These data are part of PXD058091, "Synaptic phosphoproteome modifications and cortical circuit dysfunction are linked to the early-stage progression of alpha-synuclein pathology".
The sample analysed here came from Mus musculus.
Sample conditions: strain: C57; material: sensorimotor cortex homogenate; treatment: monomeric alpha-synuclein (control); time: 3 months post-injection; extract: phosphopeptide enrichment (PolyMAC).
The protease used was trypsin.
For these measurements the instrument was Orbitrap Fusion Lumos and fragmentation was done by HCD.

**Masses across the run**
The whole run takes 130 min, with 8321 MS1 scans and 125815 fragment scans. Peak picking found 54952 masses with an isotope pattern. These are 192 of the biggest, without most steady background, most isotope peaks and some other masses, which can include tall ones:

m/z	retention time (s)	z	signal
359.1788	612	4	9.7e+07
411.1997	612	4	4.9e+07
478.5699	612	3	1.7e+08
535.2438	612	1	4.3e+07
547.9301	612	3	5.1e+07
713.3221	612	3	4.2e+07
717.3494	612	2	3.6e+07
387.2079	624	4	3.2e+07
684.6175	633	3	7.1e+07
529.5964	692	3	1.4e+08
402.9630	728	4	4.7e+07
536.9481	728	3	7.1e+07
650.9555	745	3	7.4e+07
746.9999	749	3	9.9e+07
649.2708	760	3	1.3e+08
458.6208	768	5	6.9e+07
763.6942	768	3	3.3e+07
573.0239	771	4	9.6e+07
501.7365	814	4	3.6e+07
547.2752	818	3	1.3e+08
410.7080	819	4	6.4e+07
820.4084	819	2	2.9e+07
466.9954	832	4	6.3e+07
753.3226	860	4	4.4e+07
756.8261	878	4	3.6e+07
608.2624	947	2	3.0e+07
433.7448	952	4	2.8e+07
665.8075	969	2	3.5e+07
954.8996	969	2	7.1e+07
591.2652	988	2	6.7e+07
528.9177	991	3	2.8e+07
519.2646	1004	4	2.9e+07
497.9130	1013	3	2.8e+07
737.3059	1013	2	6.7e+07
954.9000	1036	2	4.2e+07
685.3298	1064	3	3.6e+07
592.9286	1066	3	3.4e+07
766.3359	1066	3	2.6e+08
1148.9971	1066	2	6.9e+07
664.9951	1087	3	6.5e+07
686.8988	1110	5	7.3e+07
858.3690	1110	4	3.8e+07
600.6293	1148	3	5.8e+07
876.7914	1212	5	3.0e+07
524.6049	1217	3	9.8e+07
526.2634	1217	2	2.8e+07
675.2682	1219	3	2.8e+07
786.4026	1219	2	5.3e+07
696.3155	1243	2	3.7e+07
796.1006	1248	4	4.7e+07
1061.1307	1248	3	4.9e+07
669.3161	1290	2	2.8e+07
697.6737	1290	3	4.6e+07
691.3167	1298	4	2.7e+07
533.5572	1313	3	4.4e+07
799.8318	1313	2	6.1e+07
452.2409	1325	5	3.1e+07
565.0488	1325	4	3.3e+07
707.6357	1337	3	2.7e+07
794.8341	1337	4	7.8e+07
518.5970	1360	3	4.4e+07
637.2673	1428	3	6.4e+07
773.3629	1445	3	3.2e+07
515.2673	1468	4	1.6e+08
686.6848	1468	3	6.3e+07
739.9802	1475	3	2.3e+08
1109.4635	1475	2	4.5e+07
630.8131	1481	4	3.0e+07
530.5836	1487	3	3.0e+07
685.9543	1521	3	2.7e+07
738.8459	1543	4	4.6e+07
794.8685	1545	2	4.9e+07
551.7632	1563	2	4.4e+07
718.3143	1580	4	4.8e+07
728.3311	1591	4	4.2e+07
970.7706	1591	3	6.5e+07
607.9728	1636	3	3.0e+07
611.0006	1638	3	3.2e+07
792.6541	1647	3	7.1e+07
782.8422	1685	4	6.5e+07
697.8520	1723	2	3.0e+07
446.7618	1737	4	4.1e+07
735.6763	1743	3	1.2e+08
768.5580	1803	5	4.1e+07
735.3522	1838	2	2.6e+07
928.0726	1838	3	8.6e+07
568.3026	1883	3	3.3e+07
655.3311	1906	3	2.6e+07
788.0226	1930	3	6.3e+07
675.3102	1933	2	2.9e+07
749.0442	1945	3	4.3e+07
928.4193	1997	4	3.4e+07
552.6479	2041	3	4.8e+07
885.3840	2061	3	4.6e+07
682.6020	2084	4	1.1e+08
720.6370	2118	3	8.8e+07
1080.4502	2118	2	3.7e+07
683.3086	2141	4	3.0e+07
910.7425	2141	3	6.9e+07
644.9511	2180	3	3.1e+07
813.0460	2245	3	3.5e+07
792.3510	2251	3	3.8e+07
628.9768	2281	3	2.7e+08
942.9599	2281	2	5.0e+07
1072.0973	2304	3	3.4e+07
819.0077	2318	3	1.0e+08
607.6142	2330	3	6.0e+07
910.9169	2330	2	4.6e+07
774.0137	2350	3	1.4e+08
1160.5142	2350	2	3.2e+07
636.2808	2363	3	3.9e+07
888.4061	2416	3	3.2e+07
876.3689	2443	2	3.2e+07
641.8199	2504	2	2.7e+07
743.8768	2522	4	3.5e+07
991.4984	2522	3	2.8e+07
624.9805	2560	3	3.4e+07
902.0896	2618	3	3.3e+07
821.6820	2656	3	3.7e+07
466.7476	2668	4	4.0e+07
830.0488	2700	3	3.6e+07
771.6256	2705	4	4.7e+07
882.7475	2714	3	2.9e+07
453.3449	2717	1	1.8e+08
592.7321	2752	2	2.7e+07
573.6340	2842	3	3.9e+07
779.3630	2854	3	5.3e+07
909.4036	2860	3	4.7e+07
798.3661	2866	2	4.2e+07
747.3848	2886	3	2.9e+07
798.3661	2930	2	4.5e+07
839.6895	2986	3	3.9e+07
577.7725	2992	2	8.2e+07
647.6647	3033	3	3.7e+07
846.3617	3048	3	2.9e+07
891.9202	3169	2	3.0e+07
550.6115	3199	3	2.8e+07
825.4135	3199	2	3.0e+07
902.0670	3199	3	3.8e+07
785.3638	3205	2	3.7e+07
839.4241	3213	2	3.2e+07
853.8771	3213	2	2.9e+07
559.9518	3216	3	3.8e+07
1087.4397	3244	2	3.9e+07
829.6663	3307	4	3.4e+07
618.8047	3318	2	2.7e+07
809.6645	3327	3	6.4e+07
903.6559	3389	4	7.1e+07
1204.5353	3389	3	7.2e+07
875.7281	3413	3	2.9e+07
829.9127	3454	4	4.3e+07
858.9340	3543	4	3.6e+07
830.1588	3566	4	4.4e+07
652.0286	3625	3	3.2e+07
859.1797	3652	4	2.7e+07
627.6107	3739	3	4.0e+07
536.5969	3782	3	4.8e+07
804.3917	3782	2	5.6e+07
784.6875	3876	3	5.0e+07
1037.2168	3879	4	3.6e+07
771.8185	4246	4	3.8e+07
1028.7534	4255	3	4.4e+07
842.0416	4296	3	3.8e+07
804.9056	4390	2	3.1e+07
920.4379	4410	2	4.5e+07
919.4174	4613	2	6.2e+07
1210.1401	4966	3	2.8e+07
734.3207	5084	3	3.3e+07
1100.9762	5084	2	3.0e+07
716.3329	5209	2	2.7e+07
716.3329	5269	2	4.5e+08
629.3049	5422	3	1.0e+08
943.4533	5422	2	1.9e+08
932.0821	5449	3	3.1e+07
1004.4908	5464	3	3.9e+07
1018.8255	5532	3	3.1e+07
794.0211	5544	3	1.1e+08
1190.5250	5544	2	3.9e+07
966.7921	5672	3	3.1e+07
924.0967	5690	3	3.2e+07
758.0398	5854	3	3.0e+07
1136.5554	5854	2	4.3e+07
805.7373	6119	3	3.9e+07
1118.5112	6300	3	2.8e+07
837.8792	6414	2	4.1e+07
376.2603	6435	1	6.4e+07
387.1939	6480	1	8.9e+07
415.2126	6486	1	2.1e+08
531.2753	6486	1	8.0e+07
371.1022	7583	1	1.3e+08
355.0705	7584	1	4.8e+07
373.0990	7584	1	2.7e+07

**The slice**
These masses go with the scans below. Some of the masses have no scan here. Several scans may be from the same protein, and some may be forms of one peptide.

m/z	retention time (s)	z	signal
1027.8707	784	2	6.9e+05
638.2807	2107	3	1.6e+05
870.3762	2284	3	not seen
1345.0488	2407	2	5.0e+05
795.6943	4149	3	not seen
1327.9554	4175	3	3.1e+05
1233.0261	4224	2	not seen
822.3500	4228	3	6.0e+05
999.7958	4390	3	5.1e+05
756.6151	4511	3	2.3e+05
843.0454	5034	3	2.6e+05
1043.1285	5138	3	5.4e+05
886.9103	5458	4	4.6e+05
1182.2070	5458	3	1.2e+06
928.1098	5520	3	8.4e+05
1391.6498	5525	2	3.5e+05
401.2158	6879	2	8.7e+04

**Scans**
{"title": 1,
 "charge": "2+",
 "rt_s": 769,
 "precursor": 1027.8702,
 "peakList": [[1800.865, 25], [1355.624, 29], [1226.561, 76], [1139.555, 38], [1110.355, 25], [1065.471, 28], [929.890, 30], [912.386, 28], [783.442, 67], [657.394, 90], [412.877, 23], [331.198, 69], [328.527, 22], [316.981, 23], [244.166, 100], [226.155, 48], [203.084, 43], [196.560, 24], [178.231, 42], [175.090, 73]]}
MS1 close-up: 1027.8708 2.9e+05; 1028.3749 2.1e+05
Proposed sequence: AMGDEESGDS[Phospho]DGS[Phospho]PKTSPK
Chance of being right: 0.75
Other possibilities: AMGDEES[Phospho]GDSDGS[Phospho]PKTSPK (confidence 0.10)
The site of the modification is ambiguous.
From: Disks large-associated protein 3 (Dlgap3, Q6PFD5)
What each peak is under the best match:
- a2, 175.090
- b2, 203.084
- y2-H2O, 226.155
- y2, 244.166
- y3, 331.198
- y6, 657.394
- y8-H3PO4, 783.442
- y10-H3PO4, 1065.471

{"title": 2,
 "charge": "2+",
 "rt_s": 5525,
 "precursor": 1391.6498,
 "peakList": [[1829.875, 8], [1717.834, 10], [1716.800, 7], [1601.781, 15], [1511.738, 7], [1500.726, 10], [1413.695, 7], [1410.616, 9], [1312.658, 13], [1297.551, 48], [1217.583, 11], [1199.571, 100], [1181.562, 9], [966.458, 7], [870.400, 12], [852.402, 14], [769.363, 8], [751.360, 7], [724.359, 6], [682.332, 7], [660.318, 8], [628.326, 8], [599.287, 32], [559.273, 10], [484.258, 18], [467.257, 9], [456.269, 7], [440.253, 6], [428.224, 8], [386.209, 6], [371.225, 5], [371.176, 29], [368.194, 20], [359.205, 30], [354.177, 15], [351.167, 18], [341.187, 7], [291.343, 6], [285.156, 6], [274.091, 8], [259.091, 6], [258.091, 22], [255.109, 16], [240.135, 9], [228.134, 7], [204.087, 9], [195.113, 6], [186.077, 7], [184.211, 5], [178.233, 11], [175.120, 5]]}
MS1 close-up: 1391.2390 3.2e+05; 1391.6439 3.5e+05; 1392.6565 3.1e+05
Proposed sequence: LNGTVPC[Carbamidomethyl]LLDTSTIPAEELTMS[Phospho]PSR
Chance of being right: 0.85
From: STE20-related kinase adapter protein alpha (Strada, Q3UUJ4)
What each peak is:
- y1, 175.120
- b2, 228.134
- PC[Carbamidomethyl] internal, 258.091
- EE internal, 259.091
- b3, 285.156
- y3, 359.205
- b4-H2O, 368.194
- PC[Carbamidomethyl]L internal, 371.176
- b4, 386.209
- y4-H3PO4, 428.224
- b5-H2O, 467.257
- PC[Carbamidomethyl]LL internal, 484.258
- y5-H3PO4, 559.273
- PC[Carbamidomethyl]LLD internal, 599.287
- y6-H3PO4, 660.318
- y11-H3PO4, 1199.571
- y11, 1297.551
- y12-H3PO4, 1312.658
- y12, 1410.616
- y13-H3PO4, 1413.695
- y14-H3PO4, 1500.726
- y15-H3PO4, 1601.781
- y16-H3PO4, 1716.800
- y17-H3PO4, 1829.875

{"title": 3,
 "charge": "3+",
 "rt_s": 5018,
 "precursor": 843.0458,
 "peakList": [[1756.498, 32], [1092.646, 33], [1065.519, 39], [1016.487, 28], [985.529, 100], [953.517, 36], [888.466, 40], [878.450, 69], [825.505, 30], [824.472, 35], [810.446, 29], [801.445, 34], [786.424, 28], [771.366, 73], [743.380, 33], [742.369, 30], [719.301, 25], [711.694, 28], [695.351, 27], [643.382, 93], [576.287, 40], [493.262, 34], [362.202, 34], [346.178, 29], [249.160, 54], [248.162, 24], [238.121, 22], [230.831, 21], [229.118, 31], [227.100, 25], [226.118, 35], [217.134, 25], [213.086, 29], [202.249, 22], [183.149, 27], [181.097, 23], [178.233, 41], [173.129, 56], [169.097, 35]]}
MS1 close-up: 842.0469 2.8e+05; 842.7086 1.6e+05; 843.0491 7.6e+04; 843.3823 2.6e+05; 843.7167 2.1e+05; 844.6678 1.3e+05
Proposed sequence: YLS[Phospho]FT[Phospho]PPEKDGFPSGTPALNTK
Chance of being right: 0.90
From: Serine/threonine-protein kinase PAK 2 (Pak2, Q8CIN4)
What each peak is:
- y2, 248.162
- a2, 249.160
- b3-H3PO4, 346.178
- y3, 362.202
- y10²⁺, 493.262
- y6, 643.382
- y8, 801.445
- y17²⁺, 878.450
- y9, 888.466
- y10, 985.529

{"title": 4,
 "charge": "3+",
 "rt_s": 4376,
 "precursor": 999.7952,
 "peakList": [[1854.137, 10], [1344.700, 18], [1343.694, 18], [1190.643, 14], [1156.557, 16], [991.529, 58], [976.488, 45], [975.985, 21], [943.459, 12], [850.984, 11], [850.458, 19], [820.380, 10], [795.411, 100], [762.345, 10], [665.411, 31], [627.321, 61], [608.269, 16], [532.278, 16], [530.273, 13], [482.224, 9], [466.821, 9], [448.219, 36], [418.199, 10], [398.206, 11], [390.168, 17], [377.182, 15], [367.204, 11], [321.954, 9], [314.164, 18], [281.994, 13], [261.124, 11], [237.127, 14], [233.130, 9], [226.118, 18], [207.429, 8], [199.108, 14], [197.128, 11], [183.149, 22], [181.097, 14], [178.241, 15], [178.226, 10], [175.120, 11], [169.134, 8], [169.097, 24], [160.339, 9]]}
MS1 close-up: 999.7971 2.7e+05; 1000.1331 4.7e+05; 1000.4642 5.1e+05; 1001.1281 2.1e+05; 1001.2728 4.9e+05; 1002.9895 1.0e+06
Proposed sequence: EGYPLPYEPPATDGS[Phospho]PGPTPVPAPGPGSGR
Chance of being right: 0.75
Other possibilities: EGYPLPYEPPAT[Phospho]DGSPGPTPVPAPGPGSGR (confidence 0.10)
The site of the modification is ambiguous.
From: Disks large-associated protein 3 (Dlgap3, Q6PFD5)
What each peak is under the best match:
- y1, 175.120
- APG internal, 226.118
- y5²⁺, 237.127
- y7²⁺, 314.164
- PYE internal, 390.168
- y9²⁺, 398.206
- PPATD internal, 482.224
- y6, 530.273
- y7, 627.321
- y9, 795.411
- b7, 820.380
- y22-H3PO4²⁺, 975.985
- y22-H3PO4²⁺ M+1, 976.488
- y11, 991.529
- y15, 1343.694
- y15 M+1, 1344.700

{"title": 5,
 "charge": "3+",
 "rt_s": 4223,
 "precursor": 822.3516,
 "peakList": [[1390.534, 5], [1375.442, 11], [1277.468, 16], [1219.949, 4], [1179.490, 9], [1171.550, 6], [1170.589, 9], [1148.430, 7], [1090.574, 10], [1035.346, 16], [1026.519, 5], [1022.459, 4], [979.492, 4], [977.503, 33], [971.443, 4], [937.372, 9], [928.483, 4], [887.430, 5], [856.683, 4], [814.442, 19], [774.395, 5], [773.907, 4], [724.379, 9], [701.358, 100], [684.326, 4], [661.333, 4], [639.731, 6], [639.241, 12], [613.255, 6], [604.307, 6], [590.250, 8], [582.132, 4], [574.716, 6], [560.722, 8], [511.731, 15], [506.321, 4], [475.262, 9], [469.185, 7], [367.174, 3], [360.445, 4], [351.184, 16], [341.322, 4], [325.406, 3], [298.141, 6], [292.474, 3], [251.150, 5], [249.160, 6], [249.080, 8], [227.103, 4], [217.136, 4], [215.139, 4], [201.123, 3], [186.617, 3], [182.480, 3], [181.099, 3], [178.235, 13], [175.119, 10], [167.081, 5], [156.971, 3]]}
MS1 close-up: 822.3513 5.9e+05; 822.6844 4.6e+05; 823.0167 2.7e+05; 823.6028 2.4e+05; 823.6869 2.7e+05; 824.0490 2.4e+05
Proposed sequence: HSSATES[Phospho]ADS[Phospho]IEIYIPEAQTR
Chance of being right: 0.70
Other possibilities: HS[Phospho]SATESADS[Phospho]IEIYIPEAQTR (confidence 0.05)
The site of the modification is ambiguous.
From: Disks large-associated protein 3 (Dlgap3, Q6PFD5), if the peptide is right
What each peak is under the best match:
- y1, 175.119
- PE internal, 227.103
- PEA internal, 298.141
- y6²⁺, 351.184
- y4, 475.262
- b11-H3PO4²⁺, 574.716
- y5, 604.307
- b6, 613.255
- b12-H3PO4²⁺, 639.241
- y6-NH3, 684.326
- y6, 701.358
- y7, 814.442
- y8, 977.503
- b10-H3PO4, 1035.346
- b11-H3PO4, 1148.430
- b12-H3PO4, 1277.468
- b12, 1375.442

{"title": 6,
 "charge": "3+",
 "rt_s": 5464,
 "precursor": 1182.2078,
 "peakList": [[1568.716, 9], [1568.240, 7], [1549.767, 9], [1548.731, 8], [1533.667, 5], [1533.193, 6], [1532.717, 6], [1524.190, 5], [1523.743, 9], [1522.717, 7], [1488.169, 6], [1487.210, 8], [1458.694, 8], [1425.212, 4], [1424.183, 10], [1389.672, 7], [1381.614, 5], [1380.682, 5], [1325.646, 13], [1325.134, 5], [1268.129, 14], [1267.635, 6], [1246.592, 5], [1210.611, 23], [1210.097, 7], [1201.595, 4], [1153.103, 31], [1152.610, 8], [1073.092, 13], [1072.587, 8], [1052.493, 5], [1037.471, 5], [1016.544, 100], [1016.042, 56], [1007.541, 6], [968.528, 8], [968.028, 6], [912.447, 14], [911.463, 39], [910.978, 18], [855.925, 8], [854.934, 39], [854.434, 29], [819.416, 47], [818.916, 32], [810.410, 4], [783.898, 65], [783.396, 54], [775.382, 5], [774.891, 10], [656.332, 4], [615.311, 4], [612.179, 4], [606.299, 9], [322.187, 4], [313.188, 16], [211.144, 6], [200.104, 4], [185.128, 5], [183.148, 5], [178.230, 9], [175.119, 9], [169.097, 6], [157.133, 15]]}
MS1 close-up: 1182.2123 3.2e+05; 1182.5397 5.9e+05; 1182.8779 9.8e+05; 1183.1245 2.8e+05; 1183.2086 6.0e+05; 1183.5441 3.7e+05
Proposed sequence: AIQAGC[Carbamidomethyl]S[Phospho]QDDDC[Carbamidomethyl]LPLLAAPASVSGRPGSSFNFR
Chance of being right: 0.90
From: Disks large-associated protein 3 (Dlgap3, Q6PFD5)
What each peak is:
- a2, 157.133
- y1, 175.119
- b2, 185.128
- b3, 313.188
- y2, 322.187
- y11²⁺, 606.299
- y15-NH3²⁺, 774.891
- y15²⁺, 783.396
- y15²⁺ M+1, 783.898
- y16-NH3²⁺, 810.410
- y16²⁺, 818.916
- y16²⁺ M+1, 819.416
- y17²⁺, 854.434
- y17²⁺ M+1, 854.934
- y18²⁺, 910.978
- y20-NH3²⁺, 1007.541
- y20²⁺, 1016.042
- y20²⁺ M+1, 1016.544
- y21²⁺, 1072.587
- y21²⁺ M+1, 1073.092
- y22²⁺, 1152.610
- y23-NH3²⁺, 1201.595
- y23²⁺, 1210.097
- y24²⁺, 1267.635
- y24²⁺ M+1, 1268.129
- y25²⁺, 1325.134
- y25²⁺ M+1, 1325.646
- y13-NH3, 1380.682
- y15-NH3, 1548.731

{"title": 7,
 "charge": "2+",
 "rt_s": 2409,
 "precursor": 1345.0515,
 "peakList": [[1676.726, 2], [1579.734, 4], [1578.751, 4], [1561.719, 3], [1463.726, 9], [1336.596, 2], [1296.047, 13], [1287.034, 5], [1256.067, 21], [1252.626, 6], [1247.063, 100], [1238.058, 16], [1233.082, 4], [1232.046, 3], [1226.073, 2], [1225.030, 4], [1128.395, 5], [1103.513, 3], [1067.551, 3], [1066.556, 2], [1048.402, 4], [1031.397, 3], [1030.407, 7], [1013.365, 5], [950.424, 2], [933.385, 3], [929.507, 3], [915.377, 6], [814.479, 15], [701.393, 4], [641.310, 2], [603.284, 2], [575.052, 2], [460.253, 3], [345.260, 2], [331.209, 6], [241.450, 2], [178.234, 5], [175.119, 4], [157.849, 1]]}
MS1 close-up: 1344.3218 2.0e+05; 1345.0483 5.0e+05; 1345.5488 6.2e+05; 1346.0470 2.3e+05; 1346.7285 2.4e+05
Proposed sequence: TGES[Phospho]ARSEDDAAS[Phospho]GEHDIQIEGVR
Chance of being right: 0.35
Other possibilities: T[Phospho]GESARSEDDAAS[Phospho]GEHDIQIEGVR (confidence 0.30); TGESARS[Phospho]EDDAAS[Phospho]GEHDIQIEGVR (confidence 0.25)
The site of the modification is ambiguous.
From: Synaptic vesicle 2-related protein (Svop, Q8BFT9)
What each peak is under the best match:
- y1, 175.119
- y3, 331.209
- y4, 460.253
- y6, 701.393
- y7, 814.479
- b9-H3PO4, 915.377
- y8, 929.507
- b9, 1013.365
- b10-H3PO4, 1030.407
- y9, 1066.556
- y9 M+1, 1067.551
- b10, 1128.395
- y11, 1252.626
- parent-H3PO4²⁺, 1296.047
- y14-H3PO4, 1463.726
- y14, 1561.719
- y15-H3PO4, 1578.751
- y15, 1676.726

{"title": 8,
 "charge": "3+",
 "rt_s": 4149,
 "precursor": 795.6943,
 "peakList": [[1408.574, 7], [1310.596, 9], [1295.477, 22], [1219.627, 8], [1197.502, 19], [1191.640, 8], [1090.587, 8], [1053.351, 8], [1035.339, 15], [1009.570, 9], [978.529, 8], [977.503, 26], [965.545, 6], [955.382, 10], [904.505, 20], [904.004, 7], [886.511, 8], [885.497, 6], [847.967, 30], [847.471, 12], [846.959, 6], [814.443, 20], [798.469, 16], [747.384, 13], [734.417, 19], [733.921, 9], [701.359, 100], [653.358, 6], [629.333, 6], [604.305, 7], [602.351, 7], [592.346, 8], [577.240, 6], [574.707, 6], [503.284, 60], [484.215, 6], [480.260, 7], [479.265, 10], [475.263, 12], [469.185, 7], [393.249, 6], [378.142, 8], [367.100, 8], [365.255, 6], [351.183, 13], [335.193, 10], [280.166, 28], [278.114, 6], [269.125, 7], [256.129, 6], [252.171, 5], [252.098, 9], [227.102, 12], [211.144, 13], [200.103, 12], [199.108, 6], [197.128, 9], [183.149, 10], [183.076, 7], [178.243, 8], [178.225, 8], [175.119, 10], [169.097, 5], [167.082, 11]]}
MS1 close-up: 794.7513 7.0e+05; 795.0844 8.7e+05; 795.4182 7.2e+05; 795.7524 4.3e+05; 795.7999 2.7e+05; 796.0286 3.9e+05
Proposed sequence: HSSATES[Phospho]ADSIEIYIPEAQTR
Chance of being right: 0.75
Other possibilities: HS[Phospho]SATESADSIEIYIPEAQTR (confidence 0.05); HSSATESADS[Phospho]IEIYIPEAQTR (confidence 0.05)
The site of the modification is ambiguous.
From: Disks large-associated protein 3 (Dlgap3, Q6PFD5)
What each peak is under the best match:
- y1, 175.119
- y6²⁺, 351.183
- y4, 475.263
- b5, 484.215
- y5, 604.305
- y6, 701.359
- y7, 814.443
- b10-H3PO4, 955.382
- y8, 977.503
- b10-H2O, 1035.339
- b10, 1053.351
- y9, 1090.587
- b12-H3PO4, 1197.502
- y10, 1219.627
- b12, 1295.477
- b13-H3PO4, 1310.596
- b13, 1408.574

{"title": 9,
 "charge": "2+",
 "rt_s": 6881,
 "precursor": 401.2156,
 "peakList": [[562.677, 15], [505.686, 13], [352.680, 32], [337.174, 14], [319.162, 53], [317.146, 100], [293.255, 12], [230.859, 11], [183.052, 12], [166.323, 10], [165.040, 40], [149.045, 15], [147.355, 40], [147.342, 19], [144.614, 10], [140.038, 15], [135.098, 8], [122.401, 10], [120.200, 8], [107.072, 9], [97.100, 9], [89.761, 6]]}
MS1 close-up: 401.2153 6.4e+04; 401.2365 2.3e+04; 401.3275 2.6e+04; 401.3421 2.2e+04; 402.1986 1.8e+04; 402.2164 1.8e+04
Proposed sequence: none found

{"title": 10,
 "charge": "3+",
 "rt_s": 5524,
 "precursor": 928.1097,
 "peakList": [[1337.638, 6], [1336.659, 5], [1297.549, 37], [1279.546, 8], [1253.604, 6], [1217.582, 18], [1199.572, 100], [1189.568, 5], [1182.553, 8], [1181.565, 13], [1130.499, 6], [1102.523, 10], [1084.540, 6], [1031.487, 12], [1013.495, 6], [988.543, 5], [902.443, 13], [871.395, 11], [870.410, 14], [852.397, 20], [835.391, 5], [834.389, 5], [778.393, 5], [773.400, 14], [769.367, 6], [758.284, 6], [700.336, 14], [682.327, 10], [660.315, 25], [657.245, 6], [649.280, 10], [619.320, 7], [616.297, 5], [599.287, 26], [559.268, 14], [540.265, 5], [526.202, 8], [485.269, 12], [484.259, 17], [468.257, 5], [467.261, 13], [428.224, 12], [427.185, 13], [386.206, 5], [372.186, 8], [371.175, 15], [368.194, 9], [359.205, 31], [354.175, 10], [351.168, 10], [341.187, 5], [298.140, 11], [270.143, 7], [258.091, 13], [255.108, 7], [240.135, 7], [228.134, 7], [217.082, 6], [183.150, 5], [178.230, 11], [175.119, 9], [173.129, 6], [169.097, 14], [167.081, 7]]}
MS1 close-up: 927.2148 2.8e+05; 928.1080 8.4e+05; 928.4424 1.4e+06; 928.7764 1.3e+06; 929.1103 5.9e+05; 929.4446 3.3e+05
Same neutral mass as scan 2, in a different charge state and at about the same time. Shared peaks include that scan's b2, b4, y1, y3 and y11.
Proposed sequence: LNGTVPC[Carbamidomethyl]LLDTSTIPAEELTMS[Phospho]PSR
Chance of being right: 0.98
From: STE20-related kinase adapter protein alpha (Strada, Q3UUJ4)
What each peak is:
- PA internal, 169.097
- y1, 175.119
- DT internal, 217.082
- b2, 228.134
- PC[Carbamidomethyl] internal, 258.091
- PAE internal, 298.140
- y3-H2O, 341.187
- y3, 359.205
- b4-H2O, 368.194
- PC[Carbamidomethyl]L internal, 371.175
- NGTV internal, 372.186
- b4, 386.206
- y7-H2O²⁺, 427.185
- y4-H3PO4, 428.224
- b5-H2O, 467.261
- PC[Carbamidomethyl]LL internal, 484.259
- b5, 485.269
- y4, 526.202
- PAEEL internal, 540.265
- y5-H3PO4, 559.268
- PC[Carbamidomethyl]LLD internal, 599.287
- y11²⁺, 649.280
- y5, 657.245
- y6-H3PO4, 660.315
- PC[Carbamidomethyl]LLDT internal, 700.336
- y6, 758.284
- y7-H3PO4, 773.400
- y23³⁺, 852.397
- y8-H3PO4, 902.443
- y9-H3PO4, 1031.487
- y10-H3PO4, 1102.523
- y11-H3PO4, 1199.572
- b12-H2O, 1253.604
- y11-H2O, 1279.546
- y11, 1297.549

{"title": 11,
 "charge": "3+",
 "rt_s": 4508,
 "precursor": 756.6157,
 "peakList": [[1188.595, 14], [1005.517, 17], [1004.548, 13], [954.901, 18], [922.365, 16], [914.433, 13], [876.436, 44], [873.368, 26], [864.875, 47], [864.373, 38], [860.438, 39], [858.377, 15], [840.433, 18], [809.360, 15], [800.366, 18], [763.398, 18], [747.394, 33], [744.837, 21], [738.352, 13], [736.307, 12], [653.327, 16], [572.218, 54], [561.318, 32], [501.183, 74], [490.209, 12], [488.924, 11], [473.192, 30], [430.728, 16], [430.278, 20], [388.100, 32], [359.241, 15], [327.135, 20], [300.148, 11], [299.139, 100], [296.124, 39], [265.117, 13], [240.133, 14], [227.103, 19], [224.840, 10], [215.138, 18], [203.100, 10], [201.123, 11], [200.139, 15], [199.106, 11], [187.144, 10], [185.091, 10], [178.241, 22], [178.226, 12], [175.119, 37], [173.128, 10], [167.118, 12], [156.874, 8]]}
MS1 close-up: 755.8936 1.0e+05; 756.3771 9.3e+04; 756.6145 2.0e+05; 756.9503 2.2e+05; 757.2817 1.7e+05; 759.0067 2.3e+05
Proposed sequence: YYEEDS[Phospho]DS[Phospho]DKEWMAALR
Chance of being right: 0.99
From: E3 ubiquitin-protein ligase Praja-1 (Pja1, O55176)
What each peak is:
- y1, 175.119
- a2, 299.139
- b2, 327.135
- y3, 359.241
- y4, 430.278
- y5, 561.318
- y6, 747.394
- y7, 876.436
- y15-H3PO4²⁺, 922.365
- y8, 1004.548
- y10-H3PO4, 1188.595

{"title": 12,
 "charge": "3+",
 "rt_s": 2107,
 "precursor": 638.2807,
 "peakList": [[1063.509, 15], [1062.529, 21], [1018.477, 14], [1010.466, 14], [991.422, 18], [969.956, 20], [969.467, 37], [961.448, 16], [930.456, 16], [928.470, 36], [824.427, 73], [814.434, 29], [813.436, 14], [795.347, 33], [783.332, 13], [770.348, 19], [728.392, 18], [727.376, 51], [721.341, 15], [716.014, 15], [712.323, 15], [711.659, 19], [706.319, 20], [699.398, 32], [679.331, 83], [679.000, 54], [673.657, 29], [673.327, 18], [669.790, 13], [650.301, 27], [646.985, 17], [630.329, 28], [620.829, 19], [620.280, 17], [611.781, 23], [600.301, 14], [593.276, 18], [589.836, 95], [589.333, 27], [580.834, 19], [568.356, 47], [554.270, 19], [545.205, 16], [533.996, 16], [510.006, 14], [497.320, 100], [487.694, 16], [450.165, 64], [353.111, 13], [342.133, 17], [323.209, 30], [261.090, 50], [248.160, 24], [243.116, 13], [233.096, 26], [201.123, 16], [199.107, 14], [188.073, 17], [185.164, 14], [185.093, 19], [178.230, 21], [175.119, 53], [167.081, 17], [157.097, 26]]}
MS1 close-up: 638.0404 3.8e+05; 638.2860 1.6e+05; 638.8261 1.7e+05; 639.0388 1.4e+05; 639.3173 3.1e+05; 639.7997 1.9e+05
Proposed sequence: RHS[Phospho]TEGPEDPPPWAEK
Chance of being right: 0.50
Other possibilities: RHST[Phospho]EGPEDPPPWAEK (confidence 0.35)
The site of the modification is ambiguous.
From: Ankyrin repeat domain 34A (Ankrd34a, B2RW11)
What each peak is under the best match:
- b8²⁺, 487.694
- b9²⁺, 545.205
- b5-H3PO4, 593.276
- y11²⁺, 611.781
- y5, 630.329
- b6-H3PO4, 650.301
- y6, 727.376
- b14-H3PO4²⁺, 770.348
- y7, 824.427
- b9-H3PO4, 991.422

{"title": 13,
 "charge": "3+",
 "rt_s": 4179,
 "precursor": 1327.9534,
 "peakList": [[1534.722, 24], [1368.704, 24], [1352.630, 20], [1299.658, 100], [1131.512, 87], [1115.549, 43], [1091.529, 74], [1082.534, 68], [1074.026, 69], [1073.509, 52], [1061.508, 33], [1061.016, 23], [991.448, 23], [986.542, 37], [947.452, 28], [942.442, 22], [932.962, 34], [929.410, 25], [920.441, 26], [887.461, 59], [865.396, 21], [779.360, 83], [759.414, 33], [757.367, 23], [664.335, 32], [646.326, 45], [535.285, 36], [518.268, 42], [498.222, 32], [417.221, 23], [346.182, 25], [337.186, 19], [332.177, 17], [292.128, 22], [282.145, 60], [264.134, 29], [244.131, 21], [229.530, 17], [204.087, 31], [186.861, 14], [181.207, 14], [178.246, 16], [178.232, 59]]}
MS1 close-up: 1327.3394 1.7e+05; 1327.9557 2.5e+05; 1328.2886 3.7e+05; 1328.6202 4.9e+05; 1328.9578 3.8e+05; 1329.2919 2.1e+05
Proposed sequence: QYLNSPPSPGVEDPAPAPPSPGVC[Carbamidomethyl]TS[Phospho]PSEVQLQTAGGGR
Chance of being right: 0.75
Other possibilities: QYLNS[Phospho]PPSPGVEDPAPAPPSPGVC[Carbamidomethyl]TSPSEVQLQTAGGGR (confidence 0.05)
The site of the modification is ambiguous.
From: Ankyrin repeat domain 34A (Ankrd34a, B2RW11), if the peptide is right
What each peak is under the best match:
- a2, 264.134
- SPP internal, 282.145
- b2, 292.128
- PAPA internal, 337.186
- y4, 346.182
- y5, 417.221
- PGVED internal, 498.222
- y6, 518.268
- PPSPGV internal, 535.285
- y7, 646.326
- y8, 759.414
- y9, 887.461
- y10, 986.542
- y22-H3PO4²⁺, 1082.534
- y22²⁺, 1131.512
- y13, 1299.658
- b15-H2O, 1534.722

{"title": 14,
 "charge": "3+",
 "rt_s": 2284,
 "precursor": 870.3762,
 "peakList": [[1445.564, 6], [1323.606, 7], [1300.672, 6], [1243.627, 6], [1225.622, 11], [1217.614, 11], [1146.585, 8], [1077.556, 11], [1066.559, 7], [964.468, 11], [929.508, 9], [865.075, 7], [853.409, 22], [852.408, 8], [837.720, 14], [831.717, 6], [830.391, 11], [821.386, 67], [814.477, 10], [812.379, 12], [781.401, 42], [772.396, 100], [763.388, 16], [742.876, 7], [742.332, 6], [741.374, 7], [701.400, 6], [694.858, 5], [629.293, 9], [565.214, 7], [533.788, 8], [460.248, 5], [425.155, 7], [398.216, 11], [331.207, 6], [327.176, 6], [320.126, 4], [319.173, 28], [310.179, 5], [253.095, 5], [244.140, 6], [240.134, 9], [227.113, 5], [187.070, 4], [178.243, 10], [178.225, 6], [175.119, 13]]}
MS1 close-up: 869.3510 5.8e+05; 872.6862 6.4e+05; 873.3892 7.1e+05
Proposed sequence: T[Phospho]GESARSEDDAASGEHDIQIEGVR
Chance of being right: 0.50
Other possibilities: TGES[Phospho]ARSEDDAASGEHDIQIEGVR (confidence 0.20); TGESARS[Phospho]EDDAASGEHDIQIEGVR (confidence 0.15)
The site of the modification is ambiguous.
From: Synaptic vesicle 2-related protein (Svop, Q8BFT9)
What each peak is under the best match:
- y1, 175.119
- y3, 331.207
- y4, 460.248
- y9²⁺, 533.788
- y6, 701.400
- y14²⁺, 741.374
- y7, 814.477
- parent-H3PO4³⁺, 837.720
- y8, 929.508
- y9, 1066.559
- b15-H3PO4, 1445.564

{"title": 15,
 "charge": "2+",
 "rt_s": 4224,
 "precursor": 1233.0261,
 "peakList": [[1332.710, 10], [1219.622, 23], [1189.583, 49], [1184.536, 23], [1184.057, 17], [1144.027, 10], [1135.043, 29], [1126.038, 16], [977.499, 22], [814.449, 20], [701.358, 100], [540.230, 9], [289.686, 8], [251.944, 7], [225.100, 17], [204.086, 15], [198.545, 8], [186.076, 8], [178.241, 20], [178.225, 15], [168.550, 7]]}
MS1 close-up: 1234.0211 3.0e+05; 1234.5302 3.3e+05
Proposed sequence: HSS[Phospho]ATES[Phospho]ADSIEIYIPEAQTR
Chance of being right: 0.20
Other possibilities: HSS[Phospho]ATESADS[Phospho]IEIYIPEAQTR (confidence 0.15); HSSATES[Phospho]ADS[Phospho]IEIYIPEAQTR (confidence 0.10); HSS[Phospho]AT[Phospho]ESADSIEIYIPEAQTR (confidence 0.10)
The site of the modification is ambiguous.
From: Disks large-associated protein 3 (Dlgap3, Q6PFD5), if the peptide is right
What each peak is under the best match:
- b2, 225.100
- y6, 701.358
- y7, 814.449
- y8, 977.499
- y10, 1219.622
- y11, 1332.710

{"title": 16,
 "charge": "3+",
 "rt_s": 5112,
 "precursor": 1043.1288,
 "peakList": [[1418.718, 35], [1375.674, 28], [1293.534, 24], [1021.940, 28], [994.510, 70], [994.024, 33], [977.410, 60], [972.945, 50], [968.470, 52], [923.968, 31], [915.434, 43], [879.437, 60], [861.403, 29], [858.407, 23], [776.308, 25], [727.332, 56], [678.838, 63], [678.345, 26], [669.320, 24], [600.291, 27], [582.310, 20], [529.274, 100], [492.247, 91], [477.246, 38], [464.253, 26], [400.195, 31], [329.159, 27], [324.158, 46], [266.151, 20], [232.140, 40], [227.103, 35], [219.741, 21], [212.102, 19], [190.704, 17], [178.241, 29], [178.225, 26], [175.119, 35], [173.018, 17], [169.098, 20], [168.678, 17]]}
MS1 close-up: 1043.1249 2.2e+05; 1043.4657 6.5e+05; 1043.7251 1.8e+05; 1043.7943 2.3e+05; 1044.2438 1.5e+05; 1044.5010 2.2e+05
Proposed sequence: AWAAAWEAEVPPEPAPPAAAS[Phospho]PPSS[Phospho]PAEGR
Chance of being right: 0.75
Other possibilities: AWAAAWEAEVPPEPAPPAAAS[Phospho]PPS[Phospho]SPAEGR (confidence 0.15)
The site of the modification is ambiguous.
From: Dapper homolog 3 (Dact3, Q0PHV7)
What each peak is under the best match:
- y1, 175.119
- y2, 232.140
- PAP internal, 266.151
- PPE internal, 324.158
- b3, 329.159
- b4, 400.195
- PPEPA internal, 492.247
- y5, 529.274
- y15-H3PO4²⁺, 727.332
- y15²⁺, 776.308
- y9-H3PO4, 879.437
- y20-H3PO4²⁺, 972.945
- y9, 977.410
- y20²⁺, 1021.940

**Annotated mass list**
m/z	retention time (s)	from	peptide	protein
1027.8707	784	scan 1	AMGDEESGDS[Phospho]DGS[Phospho]PKTSPK (site uncertain)	Dlgap3
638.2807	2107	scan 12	RHS[Phospho]TEGPEDPPPWAEK (site uncertain)	Ankrd34a
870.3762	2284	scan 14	T[Phospho]GESARSEDDAASGEHDIQIEGVR (site uncertain)	Svop
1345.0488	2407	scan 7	TGES[Phospho]ARSEDDAAS[Phospho]GEHDIQIEGVR (site uncertain)	Svop
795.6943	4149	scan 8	HSSATES[Phospho]ADSIEIYIPEAQTR (site uncertain)	Dlgap3
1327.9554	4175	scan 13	QYLNSPPSPGVEDPAPAPPSPGVC[Carbamidomethyl]TS[Phospho]PSEVQLQTAGGGR (uncertain)	Ankrd34a, if the peptide is right
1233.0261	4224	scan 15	HSS[Phospho]ATES[Phospho]ADSIEIYIPEAQTR (only a guess)	Dlgap3, if the peptide is right
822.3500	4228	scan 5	HSSATES[Phospho]ADS[Phospho]IEIYIPEAQTR (uncertain)	Dlgap3, if the peptide is right
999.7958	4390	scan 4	EGYPLPYEPPATDGS[Phospho]PGPTPVPAPGPGSGR (site uncertain)	Dlgap3
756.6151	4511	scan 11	YYEEDS[Phospho]DS[Phospho]DKEWMAALR	Pja1
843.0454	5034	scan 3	YLS[Phospho]FT[Phospho]PPEKDGFPSGTPALNTK	Pak2
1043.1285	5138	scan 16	AWAAAWEAEVPPEPAPPAAAS[Phospho]PPSS[Phospho]PAEGR (site uncertain)	Dact3
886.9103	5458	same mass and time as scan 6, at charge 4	AIQAGC[Carbamidomethyl]S[Phospho]QDDDC[Carbamidomethyl]LPLLAAPASVSGRPGSSFNFR	Dlgap3
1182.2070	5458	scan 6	AIQAGC[Carbamidomethyl]S[Phospho]QDDDC[Carbamidomethyl]LPLLAAPASVSGRPGSSFNFR	Dlgap3
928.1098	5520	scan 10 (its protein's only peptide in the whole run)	LNGTVPC[Carbamidomethyl]LLDTSTIPAEELTMS[Phospho]PSR	Strada (rests on one peptide)
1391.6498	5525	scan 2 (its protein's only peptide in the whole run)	LNGTVPC[Carbamidomethyl]LLDTSTIPAEELTMS[Phospho]PSR	Strada (rests on one peptide)
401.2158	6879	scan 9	unknown	-

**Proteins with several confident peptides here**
- Scans 1, 4, 6 and 8: 4 peptides of Disks large-associated protein 3 (Dlgap3, Q6PFD5). These scans cover residues 398-416, 504-536, 739-768 and 956-976 of its 977 residues. Scans 5 and 15 may belong here too.